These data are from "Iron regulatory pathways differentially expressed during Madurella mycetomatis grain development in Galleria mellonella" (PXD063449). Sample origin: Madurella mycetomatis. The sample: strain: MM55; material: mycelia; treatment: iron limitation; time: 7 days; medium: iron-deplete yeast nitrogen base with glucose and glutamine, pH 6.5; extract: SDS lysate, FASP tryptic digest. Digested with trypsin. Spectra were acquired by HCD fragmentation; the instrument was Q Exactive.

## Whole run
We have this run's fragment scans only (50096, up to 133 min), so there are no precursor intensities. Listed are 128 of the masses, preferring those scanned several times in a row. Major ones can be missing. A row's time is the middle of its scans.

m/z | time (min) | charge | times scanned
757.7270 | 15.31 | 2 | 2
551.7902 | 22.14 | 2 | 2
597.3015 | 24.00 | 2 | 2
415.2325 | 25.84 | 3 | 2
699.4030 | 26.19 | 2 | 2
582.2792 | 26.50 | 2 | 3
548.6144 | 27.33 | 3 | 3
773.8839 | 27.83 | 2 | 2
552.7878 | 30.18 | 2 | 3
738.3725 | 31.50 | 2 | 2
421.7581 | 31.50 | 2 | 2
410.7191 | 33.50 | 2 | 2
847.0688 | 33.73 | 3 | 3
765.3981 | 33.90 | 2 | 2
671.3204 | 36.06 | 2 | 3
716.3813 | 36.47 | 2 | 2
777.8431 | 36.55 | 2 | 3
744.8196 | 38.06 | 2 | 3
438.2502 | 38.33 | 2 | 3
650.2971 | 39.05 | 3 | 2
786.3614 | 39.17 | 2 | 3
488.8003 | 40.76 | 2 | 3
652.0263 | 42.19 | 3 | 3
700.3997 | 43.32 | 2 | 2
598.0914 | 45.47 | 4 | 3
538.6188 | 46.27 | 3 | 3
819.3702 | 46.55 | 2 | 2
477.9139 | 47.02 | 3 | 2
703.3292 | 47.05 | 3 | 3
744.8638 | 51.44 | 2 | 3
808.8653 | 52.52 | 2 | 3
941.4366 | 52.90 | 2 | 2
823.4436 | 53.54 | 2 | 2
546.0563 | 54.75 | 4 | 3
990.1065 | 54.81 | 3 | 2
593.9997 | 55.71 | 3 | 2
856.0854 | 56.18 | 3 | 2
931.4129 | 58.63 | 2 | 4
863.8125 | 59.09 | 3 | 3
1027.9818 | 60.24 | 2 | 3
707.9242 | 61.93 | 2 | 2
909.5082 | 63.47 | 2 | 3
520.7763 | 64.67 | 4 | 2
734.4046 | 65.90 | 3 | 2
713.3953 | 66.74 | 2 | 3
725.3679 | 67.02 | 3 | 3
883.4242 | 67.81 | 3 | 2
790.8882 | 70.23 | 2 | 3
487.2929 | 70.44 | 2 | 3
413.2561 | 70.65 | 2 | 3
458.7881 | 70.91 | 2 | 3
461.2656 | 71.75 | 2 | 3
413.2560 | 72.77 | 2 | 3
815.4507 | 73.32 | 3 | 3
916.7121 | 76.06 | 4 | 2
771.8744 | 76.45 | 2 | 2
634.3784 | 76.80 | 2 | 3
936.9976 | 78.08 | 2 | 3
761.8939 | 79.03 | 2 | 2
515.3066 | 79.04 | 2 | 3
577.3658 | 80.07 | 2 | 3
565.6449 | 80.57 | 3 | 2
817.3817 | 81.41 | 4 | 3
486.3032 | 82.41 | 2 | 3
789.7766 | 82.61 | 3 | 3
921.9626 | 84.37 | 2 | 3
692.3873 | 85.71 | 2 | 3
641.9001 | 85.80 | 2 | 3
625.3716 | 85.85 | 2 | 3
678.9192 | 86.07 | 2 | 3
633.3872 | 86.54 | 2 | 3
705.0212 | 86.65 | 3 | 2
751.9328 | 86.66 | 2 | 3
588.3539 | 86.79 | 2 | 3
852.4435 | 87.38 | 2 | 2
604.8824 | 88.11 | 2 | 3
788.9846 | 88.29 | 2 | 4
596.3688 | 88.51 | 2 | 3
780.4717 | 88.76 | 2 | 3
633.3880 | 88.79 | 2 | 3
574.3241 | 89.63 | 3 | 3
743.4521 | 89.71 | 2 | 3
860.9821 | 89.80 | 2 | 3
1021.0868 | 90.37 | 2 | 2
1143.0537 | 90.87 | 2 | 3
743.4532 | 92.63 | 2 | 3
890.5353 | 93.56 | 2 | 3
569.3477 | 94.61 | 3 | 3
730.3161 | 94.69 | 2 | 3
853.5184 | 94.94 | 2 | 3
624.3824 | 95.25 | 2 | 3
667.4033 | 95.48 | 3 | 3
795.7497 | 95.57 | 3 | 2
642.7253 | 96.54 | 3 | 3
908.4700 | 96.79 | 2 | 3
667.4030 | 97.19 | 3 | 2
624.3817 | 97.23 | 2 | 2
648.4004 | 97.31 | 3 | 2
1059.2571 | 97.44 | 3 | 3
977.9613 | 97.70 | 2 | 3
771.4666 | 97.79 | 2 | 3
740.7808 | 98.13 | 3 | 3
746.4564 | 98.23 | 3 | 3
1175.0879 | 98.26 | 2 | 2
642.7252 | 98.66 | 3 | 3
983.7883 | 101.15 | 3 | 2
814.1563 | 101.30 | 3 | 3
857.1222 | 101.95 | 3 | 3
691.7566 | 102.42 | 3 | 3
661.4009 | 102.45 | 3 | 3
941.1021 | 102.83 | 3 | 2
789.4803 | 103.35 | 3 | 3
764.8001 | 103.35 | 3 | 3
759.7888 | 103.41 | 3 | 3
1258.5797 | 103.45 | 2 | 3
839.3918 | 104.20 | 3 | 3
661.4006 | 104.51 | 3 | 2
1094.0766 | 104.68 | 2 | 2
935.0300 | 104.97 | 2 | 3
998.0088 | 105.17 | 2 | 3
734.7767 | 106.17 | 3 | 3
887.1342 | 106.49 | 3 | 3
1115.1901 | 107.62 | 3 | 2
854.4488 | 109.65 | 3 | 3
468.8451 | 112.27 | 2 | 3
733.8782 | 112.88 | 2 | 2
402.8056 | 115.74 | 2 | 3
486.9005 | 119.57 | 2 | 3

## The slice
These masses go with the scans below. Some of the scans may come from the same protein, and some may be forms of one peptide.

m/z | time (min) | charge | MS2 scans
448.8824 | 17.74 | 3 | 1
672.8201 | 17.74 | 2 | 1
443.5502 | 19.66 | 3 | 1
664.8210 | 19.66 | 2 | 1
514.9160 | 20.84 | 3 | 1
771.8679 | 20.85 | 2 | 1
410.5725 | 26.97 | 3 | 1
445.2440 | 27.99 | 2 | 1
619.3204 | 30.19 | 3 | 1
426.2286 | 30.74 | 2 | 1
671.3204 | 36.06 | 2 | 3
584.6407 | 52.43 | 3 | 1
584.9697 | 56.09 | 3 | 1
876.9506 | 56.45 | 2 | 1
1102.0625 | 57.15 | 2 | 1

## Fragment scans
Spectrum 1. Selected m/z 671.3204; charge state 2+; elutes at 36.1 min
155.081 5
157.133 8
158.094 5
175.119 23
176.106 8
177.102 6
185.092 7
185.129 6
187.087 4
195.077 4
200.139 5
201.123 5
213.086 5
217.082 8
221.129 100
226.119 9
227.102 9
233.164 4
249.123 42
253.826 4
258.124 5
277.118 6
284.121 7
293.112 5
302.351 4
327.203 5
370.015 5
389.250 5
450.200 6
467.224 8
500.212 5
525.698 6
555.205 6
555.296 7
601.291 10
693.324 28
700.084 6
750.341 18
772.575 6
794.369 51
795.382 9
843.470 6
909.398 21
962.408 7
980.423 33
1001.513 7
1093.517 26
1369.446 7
Matches:
1. TFIADTPEYER (99%)
Peak assignments: y1 +R 175.12, y3 +YE 467.22, y5 +PE 693.32, y6 +T 794.37, y7 +D 909.40, y8 +A 980.42, y9 +I 1093.52, b2 +TF 249.12, y1-NH3 158.09, y3-NH3 450.20, a2 221.13, int(IA-CO) 157.13, int(IA) 185.13, int(DT) 217.08, int(PE) 227.10, int(EY) 293.11

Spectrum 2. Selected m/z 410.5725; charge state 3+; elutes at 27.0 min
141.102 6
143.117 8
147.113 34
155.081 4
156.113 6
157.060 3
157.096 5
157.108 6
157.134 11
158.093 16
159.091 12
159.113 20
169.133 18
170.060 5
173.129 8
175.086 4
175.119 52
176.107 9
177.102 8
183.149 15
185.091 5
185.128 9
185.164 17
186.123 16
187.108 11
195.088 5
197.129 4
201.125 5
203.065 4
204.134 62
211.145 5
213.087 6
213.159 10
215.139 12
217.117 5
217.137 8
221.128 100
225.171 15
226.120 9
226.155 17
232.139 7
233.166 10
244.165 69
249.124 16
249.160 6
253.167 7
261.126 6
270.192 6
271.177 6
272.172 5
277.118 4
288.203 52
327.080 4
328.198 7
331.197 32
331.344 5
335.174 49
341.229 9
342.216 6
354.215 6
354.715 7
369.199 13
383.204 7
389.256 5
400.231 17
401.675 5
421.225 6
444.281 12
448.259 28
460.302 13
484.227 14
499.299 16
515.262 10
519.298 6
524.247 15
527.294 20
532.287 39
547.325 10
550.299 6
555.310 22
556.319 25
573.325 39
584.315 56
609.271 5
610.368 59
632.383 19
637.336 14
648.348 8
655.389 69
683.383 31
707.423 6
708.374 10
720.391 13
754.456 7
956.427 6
Matches:
1. ALRGEGVVLMGK (99%)
Peak assignments: y1 +K 147.11, y2 +G 204.13, y3 +M 335.17, y4 +L 448.26, y5 +V 547.33, b2 +AL 185.13, b3 +R 341.23, b5 +GE 527.29, b6 +G 584.32, b7 +V 683.38, y2-H2O 186.12, y2-NH3 187.11, a2 157.13, a5 499.30, a6 556.32, a7 655.39

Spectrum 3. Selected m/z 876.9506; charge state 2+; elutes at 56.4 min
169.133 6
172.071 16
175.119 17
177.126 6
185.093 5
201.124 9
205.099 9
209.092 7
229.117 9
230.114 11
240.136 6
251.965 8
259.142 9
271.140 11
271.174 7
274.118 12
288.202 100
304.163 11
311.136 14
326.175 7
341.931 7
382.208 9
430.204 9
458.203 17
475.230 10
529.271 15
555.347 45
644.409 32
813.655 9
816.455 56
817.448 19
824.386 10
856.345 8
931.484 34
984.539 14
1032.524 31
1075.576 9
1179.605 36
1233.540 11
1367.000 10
Matches:
1. GNVGFVFTN(deam)GDLKDIR (98%)
Peak assignments: y1 +R 175.12, y2 +I 288.20, y5 +LKD 644.41, y7 +GD 816.46, y8 +N(deam) 931.48, y9 +T 1032.52, y10 +F 1179.61, b2 +GN 172.07, b3 +V 271.14, b5 +GF 475.23, y2-NH3 271.17, b4-NH3 311.14, b5-NH3 458.20, int(DL-CO) 201.12, int(GF) 205.10, int(DL) 229.12, int(VGF) 304.16

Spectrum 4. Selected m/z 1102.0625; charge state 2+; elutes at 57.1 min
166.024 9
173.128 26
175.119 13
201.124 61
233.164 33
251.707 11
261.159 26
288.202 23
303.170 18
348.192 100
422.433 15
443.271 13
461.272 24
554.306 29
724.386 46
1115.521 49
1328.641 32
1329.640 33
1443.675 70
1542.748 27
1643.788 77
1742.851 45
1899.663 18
Matches:
1. SIFIVTVDNVSSQQMHEIR (99%)
Peak assignments: y1 +R 175.12, y2 +I 288.20, y4 +HE 554.31, y9 1115.52, y11 +NV 1328.64, y12 +D 1443.68, y13 +V 1542.75, y14 +T 1643.79, y15 +V 1742.85, b2 +SI 201.12, b3 +F 348.19, b4 +I 461.27, b4-H2O 443.27, a2 173.13, int(IF-CO) 233.16, int(IF) 261.16, y11 13C 1329.64

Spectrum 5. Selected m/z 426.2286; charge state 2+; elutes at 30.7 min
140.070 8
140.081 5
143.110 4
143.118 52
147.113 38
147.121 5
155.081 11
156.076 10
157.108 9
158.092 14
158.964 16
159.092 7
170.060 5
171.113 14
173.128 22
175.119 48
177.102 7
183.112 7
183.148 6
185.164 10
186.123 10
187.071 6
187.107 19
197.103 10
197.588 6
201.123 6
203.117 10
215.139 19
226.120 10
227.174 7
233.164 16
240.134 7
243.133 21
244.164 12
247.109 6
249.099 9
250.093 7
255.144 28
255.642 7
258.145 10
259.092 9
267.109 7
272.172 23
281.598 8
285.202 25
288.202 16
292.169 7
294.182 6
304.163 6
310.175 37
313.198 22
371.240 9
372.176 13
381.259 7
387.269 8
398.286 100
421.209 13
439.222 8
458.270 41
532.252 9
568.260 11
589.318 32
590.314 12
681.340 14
Matches:
1. GLLEEYK (95%)
Peak assignments: y1 +K 147.11, y2 +Y 310.18, y3 +E 439.22, y4 +E 568.26, y5 +L 681.34, b2 +GL 171.11, y3-H2O 421.21, a2 143.12

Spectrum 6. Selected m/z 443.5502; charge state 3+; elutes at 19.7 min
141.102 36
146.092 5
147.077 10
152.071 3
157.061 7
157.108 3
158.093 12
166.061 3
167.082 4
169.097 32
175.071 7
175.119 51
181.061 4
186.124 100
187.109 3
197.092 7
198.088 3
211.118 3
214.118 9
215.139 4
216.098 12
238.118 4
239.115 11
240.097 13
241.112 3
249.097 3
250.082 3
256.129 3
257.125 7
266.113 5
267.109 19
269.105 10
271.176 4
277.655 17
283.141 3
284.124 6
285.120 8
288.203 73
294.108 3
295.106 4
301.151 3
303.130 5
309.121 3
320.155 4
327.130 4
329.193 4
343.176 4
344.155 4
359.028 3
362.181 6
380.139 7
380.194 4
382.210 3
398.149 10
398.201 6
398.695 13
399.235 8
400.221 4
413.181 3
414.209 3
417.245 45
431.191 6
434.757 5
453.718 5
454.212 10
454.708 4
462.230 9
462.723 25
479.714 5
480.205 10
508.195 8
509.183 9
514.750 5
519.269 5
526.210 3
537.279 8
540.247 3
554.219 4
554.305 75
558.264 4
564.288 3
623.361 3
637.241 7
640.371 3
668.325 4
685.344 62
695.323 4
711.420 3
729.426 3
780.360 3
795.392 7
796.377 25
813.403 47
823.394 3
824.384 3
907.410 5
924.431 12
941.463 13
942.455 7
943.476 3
Relative to scan 4, this peptide measures about 874.48 Da lighter. Shared peaks include scan 4's y1, y2 and y4.
Matches:
1. NVSSQQMHEIR (99%)
Peak assignments: y1 +R 175.12, y2 +I 288.20, y3 +E 417.25, y4 +H 554.31, y4^2+ 277.66, y5 +M 685.34, y5^2+ 343.18, y6 +Q 813.40, y7 +Q 941.46, y8^2+ +S 514.75, y9^2+ +S 558.26, b2 +NV 214.12, b3 +S 301.15, y1-H2O 157.11, y1-NH3 158.09, y2-NH3 271.18, y3-H2O 399.24, y3-NH3 400.22, y4-NH3 537.28, y6-H2O 795.39, y6-NH3 796.38, y6-H2O^2+ 398.20, y6-NH3^2+ 398.70, y7-NH3 924.43, y7-H2O^2+ 462.23, y7-NH3^2+ 462.72, b2-NH3 197.09, b3-H2O 283.14, b3-NH3 284.12, a2 186.12, int(SS-CO) 147.08, int(SS-H2O) 157.06, int(VS-H2O) 169.10, int(SS) 175.07, int(VS) 187.11, int(SQ-H2O) 198.09, int(SQ) 216.10, int(HE-CO) 239.12, int(MH-CO) 241.11, int(HE-H2O) 249.10, int(QQ) 257.13, int(HE) 267.11, int(MH) 269.11, int(SSQ-H2O) 285.12, int(SSQ) 303.13, int(SQQ) 344.16, int(HEI-H2O) 362.18, int(MHE-H2O) 380.14, int(HEI) 380.19, int(MHE) 398.15, int(SSQQ) 431.19, int(QMHE) 526.21

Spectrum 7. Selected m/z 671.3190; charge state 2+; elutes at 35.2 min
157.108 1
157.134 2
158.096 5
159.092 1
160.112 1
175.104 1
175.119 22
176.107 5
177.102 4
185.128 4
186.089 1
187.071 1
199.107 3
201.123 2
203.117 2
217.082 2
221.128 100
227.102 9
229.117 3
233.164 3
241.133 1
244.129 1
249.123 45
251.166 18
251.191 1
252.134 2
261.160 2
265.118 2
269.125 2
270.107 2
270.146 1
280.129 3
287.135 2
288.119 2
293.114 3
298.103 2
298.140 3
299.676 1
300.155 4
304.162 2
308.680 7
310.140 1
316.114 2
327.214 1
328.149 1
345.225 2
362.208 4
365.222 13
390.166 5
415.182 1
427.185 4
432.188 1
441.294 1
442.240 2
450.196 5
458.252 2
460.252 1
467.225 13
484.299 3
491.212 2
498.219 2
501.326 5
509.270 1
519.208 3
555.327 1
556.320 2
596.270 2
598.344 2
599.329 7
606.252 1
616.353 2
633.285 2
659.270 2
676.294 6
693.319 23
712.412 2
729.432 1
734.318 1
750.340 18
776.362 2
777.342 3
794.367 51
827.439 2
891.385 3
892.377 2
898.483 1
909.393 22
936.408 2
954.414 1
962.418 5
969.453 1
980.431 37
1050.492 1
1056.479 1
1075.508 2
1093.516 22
Same precursor as scan 1. The peaks in common include that scan's b2, y1, y3, y5, y6, y7, y8 and y9.
Matches:
1. TFIADTPEYER (99%)
Peak assignments: y1 +R 175.12, y2 +E 304.16, y3 +Y 467.23, y4 +E 596.27, y5 +P 693.32, y6 +T 794.37, y7 +D 909.39, y8 +A 980.43, y9 +I 1093.52, b2 +TF 249.12, b3 +I 362.21, y1-H2O 157.11, y2-NH3 287.14, y3-NH3 450.20, y5-NH3 676.29, y6-H2O 776.36, y6-NH3 777.34, y7-H2O 891.39, y8-H2O 962.42, y9-H2O 1075.51, a2 221.13, int(IA-CO) 157.13, int(IA) 185.13, int(AD) 187.07, int(TP) 199.11, int(DT) 217.08, int(PE) 227.10, int(FI-CO) 233.16, int(FI) 261.16, int(EY-CO) 265.12, int(ADT-H2O) 270.11, int(ADT) 288.12, int(EY) 293.11, int(IAD) 300.16, int(TPE-H2O) 310.14, int(TPE) 328.15, int(PEY) 390.17, int(TPEY) 491.21, int(PEYE) 519.21

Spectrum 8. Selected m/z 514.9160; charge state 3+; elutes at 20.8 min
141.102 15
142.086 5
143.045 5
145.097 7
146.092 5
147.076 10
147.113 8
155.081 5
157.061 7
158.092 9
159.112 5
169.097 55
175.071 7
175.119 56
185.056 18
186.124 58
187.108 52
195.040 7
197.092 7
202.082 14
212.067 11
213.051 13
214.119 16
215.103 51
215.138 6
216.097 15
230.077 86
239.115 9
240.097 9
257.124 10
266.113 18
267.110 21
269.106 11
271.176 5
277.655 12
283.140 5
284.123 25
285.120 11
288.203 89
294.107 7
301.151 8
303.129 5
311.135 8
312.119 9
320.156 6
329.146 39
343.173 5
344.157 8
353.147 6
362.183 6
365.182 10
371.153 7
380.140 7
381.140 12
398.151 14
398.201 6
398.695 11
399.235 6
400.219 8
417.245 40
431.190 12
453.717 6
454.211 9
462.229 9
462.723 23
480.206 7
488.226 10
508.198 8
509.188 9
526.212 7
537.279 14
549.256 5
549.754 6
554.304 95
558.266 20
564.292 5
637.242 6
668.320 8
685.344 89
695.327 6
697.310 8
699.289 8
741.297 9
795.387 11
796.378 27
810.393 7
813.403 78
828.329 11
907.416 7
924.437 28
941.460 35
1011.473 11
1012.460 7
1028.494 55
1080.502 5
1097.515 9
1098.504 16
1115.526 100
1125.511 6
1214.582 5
Against scan 6, this peptide measures about 214.10 Da heavier. Recurring here: scan 6's y3, y4, y4^2+, y5, y5^2+, y6, y7 and y9^2+.
Matches:
1. VDNVSSQQMHEIR (99%)
Peak assignments: y1 +R 175.12, y2 +I 288.20, y3 +E 417.25, y4 +H 554.30, y4^2+ 277.66, y5 +M 685.34, y5^2+ 343.17, y6 +Q 813.40, y7 +Q 941.46, y8 +S 1028.49, y9 +S 1115.53, y9^2+ 558.27, b2 +VD 215.10, b3 +N 329.15, y1-NH3 158.09, y2-NH3 271.18, y3-H2O 399.24, y3-NH3 400.22, y4-NH3 537.28, y5-NH3 668.32, y6-H2O 795.39, y6-NH3 796.38, y6-H2O^2+ 398.20, y6-NH3^2+ 398.70, y7-NH3 924.44, y7-H2O^2+ 462.23, y7-NH3^2+ 462.72, y8-NH3 1011.47, y9-H2O 1097.52, y9-NH3 1098.50, y9-H2O^2+ 549.26, y9-NH3^2+ 549.75, b2-H2O 197.09, b3-H2O 311.14, b3-NH3 312.12, a2 187.11, a3 301.15, int(SS-CO) 147.08, int(SS-H2O) 157.06, int(SS) 175.07, int(NV-CO) 186.12, int(DN-CO) 202.08, int(NV) 214.12, int(SQ) 216.10, int(DN) 230.08, int(HE-CO) 239.12, int(QQ) 257.12, int(HE) 267.11, int(MH) 269.11, int(SSQ-H2O) 285.12, int(SSQ) 303.13, int(SQQ) 344.16, int(MHE-H2O) 380.14, int(MHE) 398.15, int(SSQQ) 431.19

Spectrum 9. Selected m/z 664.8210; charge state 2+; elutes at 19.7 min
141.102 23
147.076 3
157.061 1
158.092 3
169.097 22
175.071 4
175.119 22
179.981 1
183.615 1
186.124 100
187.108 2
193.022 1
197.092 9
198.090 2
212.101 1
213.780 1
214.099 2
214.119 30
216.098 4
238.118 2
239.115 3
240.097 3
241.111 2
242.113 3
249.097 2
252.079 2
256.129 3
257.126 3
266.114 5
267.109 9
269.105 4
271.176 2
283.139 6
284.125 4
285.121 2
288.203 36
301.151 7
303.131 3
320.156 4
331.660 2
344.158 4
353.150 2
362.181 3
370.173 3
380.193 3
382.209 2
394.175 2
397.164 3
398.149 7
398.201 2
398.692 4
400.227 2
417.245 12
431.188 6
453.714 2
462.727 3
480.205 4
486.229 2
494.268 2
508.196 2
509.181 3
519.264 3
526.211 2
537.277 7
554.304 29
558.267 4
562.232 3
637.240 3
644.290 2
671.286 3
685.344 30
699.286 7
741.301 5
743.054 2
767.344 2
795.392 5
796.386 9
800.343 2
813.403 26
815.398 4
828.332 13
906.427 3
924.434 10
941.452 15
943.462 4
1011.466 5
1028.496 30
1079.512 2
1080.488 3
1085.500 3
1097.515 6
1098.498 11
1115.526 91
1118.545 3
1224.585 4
The same neutral mass as scan 6, in a different charge state and at about the same time. Recurring here: that scan's b3, y1, y2, y3, y4, y5, y6 and y9^2+.
Matches:
1. NVSSQQMHEIR (99%)
Peak assignments: y1 +R 175.12, y2 +I 288.20, y3 +E 417.25, y4 +H 554.30, y5 +M 685.34, y6 +Q 813.40, y8 +SQ 1028.50, y9 +S 1115.53, y9^2+ 558.27, b2 +NV 214.12, b3 +S 301.15, y1-NH3 158.09, y2-NH3 271.18, y4-NH3 537.28, y6-H2O 795.39, y6-H2O^2+ 398.20, y6-NH3^2+ 398.69, y7-NH3 924.43, y8-NH3 1011.47, y9-H2O 1097.52, y9-NH3 1098.50, b2-NH3 197.09, b3-H2O 283.14, b3-NH3 284.13, b4-H2O 370.17, a2 186.12, int(SS-CO) 147.08, int(SS-H2O) 157.06, int(VS-H2O) 169.10, int(SS) 175.07, int(VS) 187.11, int(SQ) 216.10, int(HE-CO) 239.12, int(MH-CO) 241.11, int(HE-H2O) 249.10, int(QQ) 257.13, int(HE) 267.11, int(MH) 269.11, int(SSQ-H2O) 285.12, int(SSQ) 303.13, int(SQQ) 344.16, int(HEI-H2O) 362.18, int(HEI) 380.19, int(QMH) 397.16, int(MHE) 398.15, int(SSQQ) 431.19, int(QMHE) 526.21

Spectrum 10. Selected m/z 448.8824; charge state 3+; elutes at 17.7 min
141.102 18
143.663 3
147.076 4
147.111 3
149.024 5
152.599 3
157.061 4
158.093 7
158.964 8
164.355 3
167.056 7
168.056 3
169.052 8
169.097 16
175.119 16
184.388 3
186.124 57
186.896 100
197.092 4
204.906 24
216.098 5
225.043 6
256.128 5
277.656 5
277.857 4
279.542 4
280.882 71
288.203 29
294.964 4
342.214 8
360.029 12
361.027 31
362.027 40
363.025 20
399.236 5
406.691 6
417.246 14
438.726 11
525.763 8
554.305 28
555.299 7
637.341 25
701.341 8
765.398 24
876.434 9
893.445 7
Compared with scan 6, the neutral mass is about 16.00 Da heavier. The peaks in common include that scan's y1, y2, y3, y4 and y4^2+. Moved by the same mass: that scan's y5 to 701.34.
Matches:
1. NVSSQQM(ox)HEIR (99%)
Peak assignments: y1 +R 175.12, y2 +I 288.20, y3 +E 417.25, y4 +H 554.31, y4^2+ 277.66, y5 +M(ox) 701.34, y1-NH3 158.09, y3-H2O 399.24, y5-CH4SO 637.34, y6-CH4SO 765.40, y6-NH3^2+ 406.69, b2-NH3 197.09, a2 186.12

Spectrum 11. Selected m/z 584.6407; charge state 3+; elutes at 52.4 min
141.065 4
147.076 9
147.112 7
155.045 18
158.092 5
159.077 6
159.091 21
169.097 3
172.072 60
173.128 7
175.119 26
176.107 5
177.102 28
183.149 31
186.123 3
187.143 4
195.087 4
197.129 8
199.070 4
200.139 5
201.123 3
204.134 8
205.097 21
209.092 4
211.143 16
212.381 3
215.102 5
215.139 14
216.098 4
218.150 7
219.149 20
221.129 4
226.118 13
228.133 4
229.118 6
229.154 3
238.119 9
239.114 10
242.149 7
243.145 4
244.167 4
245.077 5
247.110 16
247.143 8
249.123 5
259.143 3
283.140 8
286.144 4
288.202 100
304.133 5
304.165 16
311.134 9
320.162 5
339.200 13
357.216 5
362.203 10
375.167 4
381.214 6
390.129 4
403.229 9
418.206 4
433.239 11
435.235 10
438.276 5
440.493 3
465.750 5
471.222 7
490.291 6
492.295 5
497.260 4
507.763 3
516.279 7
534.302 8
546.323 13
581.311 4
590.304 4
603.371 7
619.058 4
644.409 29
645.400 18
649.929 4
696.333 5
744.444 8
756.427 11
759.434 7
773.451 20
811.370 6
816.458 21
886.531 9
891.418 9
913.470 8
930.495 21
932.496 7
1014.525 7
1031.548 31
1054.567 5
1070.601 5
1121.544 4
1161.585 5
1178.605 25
Relative to scan 3, this peptide measures about 0.99 Da lighter. Shared peaks include scan 3's b2, y1, y2, y5 and y7. Shifted by that mass: that scan's y8 to 930.50, y9 to 1031.55, y10 to 1178.61.
Matches:
1. GNVGFVFTNGDLKDIR (99%)
Peak assignments: y1 +R 175.12, y2 +I 288.20, y3 +D 403.23, y5 +LK 644.41, y6 +D 759.43, y7 +G 816.46, y8 +N 930.50, y8^2+ 465.75, y9 +T 1031.55, y9^2+ 516.28, y10 +F 1178.61, b2 +GN 172.07, y1-NH3 158.09, y8-NH3 913.47, y9-NH3 1014.53, y9-NH3^2+ 507.76, y10-NH3 1161.59, b2-NH3 155.05, b4-NH3 311.13, a3 243.15, int(VGF) 304.17, int(NVGF) 418.21

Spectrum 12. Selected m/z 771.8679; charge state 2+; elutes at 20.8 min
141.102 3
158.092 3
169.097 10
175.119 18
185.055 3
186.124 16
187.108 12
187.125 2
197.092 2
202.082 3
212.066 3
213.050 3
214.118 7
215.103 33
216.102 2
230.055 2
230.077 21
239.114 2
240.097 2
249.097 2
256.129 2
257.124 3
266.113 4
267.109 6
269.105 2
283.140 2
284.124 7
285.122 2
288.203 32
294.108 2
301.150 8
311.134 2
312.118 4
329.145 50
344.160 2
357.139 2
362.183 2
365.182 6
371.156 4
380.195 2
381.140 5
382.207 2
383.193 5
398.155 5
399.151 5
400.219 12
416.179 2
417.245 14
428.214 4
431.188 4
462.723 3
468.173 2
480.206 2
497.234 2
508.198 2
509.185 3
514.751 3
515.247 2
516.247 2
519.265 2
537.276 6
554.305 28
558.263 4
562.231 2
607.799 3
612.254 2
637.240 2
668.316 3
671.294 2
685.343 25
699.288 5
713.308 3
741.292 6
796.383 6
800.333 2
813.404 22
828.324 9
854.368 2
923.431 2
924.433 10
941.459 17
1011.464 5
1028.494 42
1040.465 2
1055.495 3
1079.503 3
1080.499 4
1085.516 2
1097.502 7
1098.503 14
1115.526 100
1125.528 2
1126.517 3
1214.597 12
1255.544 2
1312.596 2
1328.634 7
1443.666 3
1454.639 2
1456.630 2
Same neutral mass as scan 8, in a different charge state and at about the same time. Shared peaks include that scan's y3, y4, y5, y6, y7, y8, y9 and y9^2+.
Matches:
1. VDNVSSQQMHEIR (99%)
Peak assignments: y1 +R 175.12, y2 +I 288.20, y3 +E 417.25, y4 +H 554.31, y5 +M 685.34, y6 +Q 813.40, y7 +Q 941.46, y8 +S 1028.49, y8^2+ 514.75, y9 +S 1115.53, y9^2+ 558.26, y10 +V 1214.60, y10^2+ 607.80, y11 +N 1328.63, y12 +D 1443.67, b2 +VD 215.10, b3 +N 329.15, b4 +V 428.21, b5 +S 515.25, b11 1255.54, y1-NH3 158.09, y3-NH3 400.22, y4-NH3 537.28, y5-NH3 668.32, y6-NH3 796.38, y7-NH3 924.43, y7-NH3^2+ 462.72, y8-NH3 1011.46, y9-NH3 1098.50, b2-H2O 197.09, b3-H2O 311.13, b3-NH3 312.12, b5-H2O 497.23, b7-NH3 713.31, a2 187.11, a3 301.15, int(NV-CO) 186.12, int(DN-CO) 202.08, int(NV) 214.12, int(DN) 230.08, int(HE-CO) 239.11, int(HE-H2O) 249.10, int(QQ) 257.12, int(HE) 267.11, int(MH) 269.11, int(HEI-H2O) 362.18, int(HEI) 380.20, int(DNVS) 416.18, int(SSQQ) 431.19

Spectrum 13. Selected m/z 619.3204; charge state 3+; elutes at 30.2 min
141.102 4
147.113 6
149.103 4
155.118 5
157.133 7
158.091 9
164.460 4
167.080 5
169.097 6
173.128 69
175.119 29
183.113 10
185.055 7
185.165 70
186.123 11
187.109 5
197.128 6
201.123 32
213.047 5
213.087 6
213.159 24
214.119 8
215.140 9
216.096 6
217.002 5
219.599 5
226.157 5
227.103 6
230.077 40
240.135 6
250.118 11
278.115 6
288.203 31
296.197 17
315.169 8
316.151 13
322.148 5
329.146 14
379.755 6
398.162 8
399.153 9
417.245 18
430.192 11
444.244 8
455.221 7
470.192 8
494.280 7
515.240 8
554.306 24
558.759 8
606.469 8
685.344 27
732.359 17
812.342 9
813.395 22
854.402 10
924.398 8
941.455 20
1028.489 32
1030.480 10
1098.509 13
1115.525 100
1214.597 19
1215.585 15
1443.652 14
Relative to scan 8, the neutral mass is about 313.21 Da heavier. Shared peaks include that scan's y2, y3, y4, y5, y6, y7, y8 and y9.
Matches:
1. IVTVDNVSSQQMHEIR (90%)
Peak assignments: y1 +R 175.12, y2 +I 288.20, y3 +E 417.25, y4 +H 554.31, y5 +M 685.34, y6 +Q 813.40, y7 +Q 941.46, y8 +S 1028.49, y9 +S 1115.53, y10 +V 1214.60, y12 +DN 1443.65, b2 +IV 213.16, y1-NH3 158.09, y9-NH3 1098.51, b3-H2O 296.20, a2 185.17, int(VS-H2O) 169.10, int(VT-CO) 173.13, int(VT-H2O) 183.11, int(NV-CO) 186.12, int(VS) 187.11, int(VT) 201.12, int(NV) 214.12, int(SQ) 216.10, int(DN) 230.08, int(TVD) 316.15, int(VDN) 329.15, int(TVDN) 430.19

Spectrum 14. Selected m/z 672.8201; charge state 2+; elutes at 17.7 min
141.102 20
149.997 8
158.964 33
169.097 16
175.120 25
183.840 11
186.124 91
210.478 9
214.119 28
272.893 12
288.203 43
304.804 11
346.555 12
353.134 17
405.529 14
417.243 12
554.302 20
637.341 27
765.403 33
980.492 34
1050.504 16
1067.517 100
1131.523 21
Same neutral mass as scan 10, in a different charge state and at about the same time. Shared peaks include that scan's y1, y2, y3 and y4.
Matches:
1. NVSSQQM(ox)HEIR (99%)
Peak assignments: y1 +R 175.12, y2 +I 288.20, y3 +E 417.24, y4 +H 554.30, y9 1131.52, b2 +NV 214.12, y5-CH4SO 637.34, y6-CH4SO 765.40, y8-CH4SO 980.49, y9-CH4SO 1067.52, a2 186.12

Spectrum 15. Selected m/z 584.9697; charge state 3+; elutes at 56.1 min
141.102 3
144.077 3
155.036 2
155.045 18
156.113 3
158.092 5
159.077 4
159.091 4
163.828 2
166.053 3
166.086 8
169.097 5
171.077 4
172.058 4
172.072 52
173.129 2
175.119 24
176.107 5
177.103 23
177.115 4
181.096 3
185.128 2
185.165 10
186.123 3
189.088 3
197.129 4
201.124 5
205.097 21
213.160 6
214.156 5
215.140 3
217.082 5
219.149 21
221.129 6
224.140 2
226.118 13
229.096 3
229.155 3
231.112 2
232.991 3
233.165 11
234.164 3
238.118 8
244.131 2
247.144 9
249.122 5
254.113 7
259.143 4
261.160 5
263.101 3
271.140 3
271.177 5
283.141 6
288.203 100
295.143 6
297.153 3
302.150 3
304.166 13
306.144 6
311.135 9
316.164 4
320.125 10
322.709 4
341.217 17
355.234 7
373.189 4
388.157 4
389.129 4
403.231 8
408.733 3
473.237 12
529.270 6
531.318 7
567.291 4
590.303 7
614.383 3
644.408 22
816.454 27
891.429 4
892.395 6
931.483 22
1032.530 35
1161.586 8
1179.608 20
Same neutral mass as scan 3, at another charge and at about the same time. The peaks in common include scan 3's b3, y1, y2, y5, y7, y8, y9 and y10.
Matches:
1. GNVGFVFTN(deam)GDLKDIR (99%)
Peak assignments: y1 +R 175.12, y2 +I 288.20, y3 +D 403.23, y5 +LK 644.41, y5^2+ 322.71, y7 +GD 816.45, y7^2+ 408.73, y8 +N(deam) 931.48, y9 +T 1032.53, y10 +F 1179.61, y10^2+ 590.30, b2 +GN 172.07, b3 +V 271.14, y1-NH3 158.09, y2-NH3 271.18, y10-H2O 1161.59, b2-NH3 155.05, b3-NH3 254.11, b4-NH3 311.14, a2 144.08, int(GF-CO) 177.10, int(TN(deam)-CO) 189.09, int(GF) 205.10, int(TN(deam)) 217.08, int(FV-CO) 219.15, int(FT-CO) 221.13, int(FT-H2O) 231.11, int(KD) 244.13, int(FV) 247.14, int(FT) 249.12, int(VGF) 304.17, int(TN(deam)GD) 389.13

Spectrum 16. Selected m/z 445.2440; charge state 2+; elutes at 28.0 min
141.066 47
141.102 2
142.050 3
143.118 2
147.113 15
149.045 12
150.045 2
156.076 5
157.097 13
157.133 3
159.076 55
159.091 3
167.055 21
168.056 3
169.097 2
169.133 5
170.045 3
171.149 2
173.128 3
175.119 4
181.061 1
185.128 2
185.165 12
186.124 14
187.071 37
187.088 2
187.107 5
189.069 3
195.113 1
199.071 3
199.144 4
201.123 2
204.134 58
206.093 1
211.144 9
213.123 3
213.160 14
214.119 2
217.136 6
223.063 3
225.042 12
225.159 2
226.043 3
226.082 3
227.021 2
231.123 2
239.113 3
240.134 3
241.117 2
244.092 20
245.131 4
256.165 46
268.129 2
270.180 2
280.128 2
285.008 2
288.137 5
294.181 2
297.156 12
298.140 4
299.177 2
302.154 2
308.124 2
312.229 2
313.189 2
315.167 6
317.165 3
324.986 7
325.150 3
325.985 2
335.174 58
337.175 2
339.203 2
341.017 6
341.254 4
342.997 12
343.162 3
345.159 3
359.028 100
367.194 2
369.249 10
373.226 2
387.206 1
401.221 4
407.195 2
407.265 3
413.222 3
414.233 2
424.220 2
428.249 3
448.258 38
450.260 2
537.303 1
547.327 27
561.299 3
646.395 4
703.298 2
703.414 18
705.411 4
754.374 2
Compared with scan 2, this peptide measures about 340.22 Da lighter. Shared peaks include that scan's y1, y2, y3, y4 and y5. Shifted by that mass: scan 2's b5 to 187.07 (b2 here), b6 to 244.09 (b3 here), b7 to 343.16 (b4 here).
Matches:
1. GEGVVLMGK (99%)
Peak assignments: y1 +K 147.11, y2 +G 204.13, y3 +M 335.17, y4 +L 448.26, y5 +V 547.33, y6 +V 646.40, y7 +G 703.41, b2 +GE 187.07, b3 +G 244.09, b4 +V 343.16, y2-H2O 186.12, y2-NH3 187.11, y3-H2O 317.17, b3-H2O 226.08, b4-H2O 325.15, b5-H2O 424.22, b6-H2O 537.30, a2 159.08, a4 315.17, int(GVV) 256.17, int(LMG) 302.15, int(VVL) 312.23, int(GVVL) 369.25, int(VLMG) 401.22

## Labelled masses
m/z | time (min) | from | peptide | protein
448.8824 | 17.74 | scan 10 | NVSSQQM(ox)HEIR | 60S acidic ribosomal protein P0 (A0A175VXJ7)
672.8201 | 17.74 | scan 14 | NVSSQQM(ox)HEIR | 60S acidic ribosomal protein P0 (A0A175VXJ7)
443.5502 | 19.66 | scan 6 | NVSSQQMHEIR | 60S acidic ribosomal protein P0 (A0A175VXJ7)
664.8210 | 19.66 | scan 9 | NVSSQQMHEIR | 60S acidic ribosomal protein P0 (A0A175VXJ7)
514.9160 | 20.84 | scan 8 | VDNVSSQQMHEIR | 60S acidic ribosomal protein P0 (A0A175VXJ7)
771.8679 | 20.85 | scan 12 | VDNVSSQQMHEIR | 60S acidic ribosomal protein P0 (A0A175VXJ7)
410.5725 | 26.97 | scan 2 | ALRGEGVVLMGK | 60S acidic ribosomal protein P0 (A0A175VXJ7)
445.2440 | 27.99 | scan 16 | GEGVVLMGK | 60S acidic ribosomal protein P0 (A0A175VXJ7)
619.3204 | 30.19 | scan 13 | IVTVDNVSSQQMHEIR | 60S acidic ribosomal protein P0 (A0A175VXJ7)
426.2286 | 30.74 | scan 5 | GLLEEYK | 60S acidic ribosomal protein P0 (A0A175VXJ7)
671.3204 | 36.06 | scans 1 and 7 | TFIADTPEYER | 60S acidic ribosomal protein P0 (A0A175VXJ7)
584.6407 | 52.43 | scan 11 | GNVGFVFTNGDLKDIR | 60S acidic ribosomal protein P0 (A0A175VXJ7)
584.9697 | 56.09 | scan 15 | GNVGFVFTN(deam)GDLKDIR | 60S acidic ribosomal protein P0 (A0A175VXJ7)
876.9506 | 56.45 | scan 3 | GNVGFVFTN(deam)GDLKDIR | 60S acidic ribosomal protein P0 (A0A175VXJ7)
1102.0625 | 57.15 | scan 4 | SIFIVTVDNVSSQQMHEIR | 60S acidic ribosomal protein P0 (A0A175VXJ7)

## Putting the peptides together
- Scans 1, 2, 3, 4, 5, 6, 7, 8, 9, 10, 11, 12, 13, 14, 15 and 16: 9 peptides of 60S acidic ribosomal protein P0 (MMYC01_207371, A0A175VXJ7). These scans cover residues 17-42, 44-55, 65-75 and 82-97 of its 311 residues.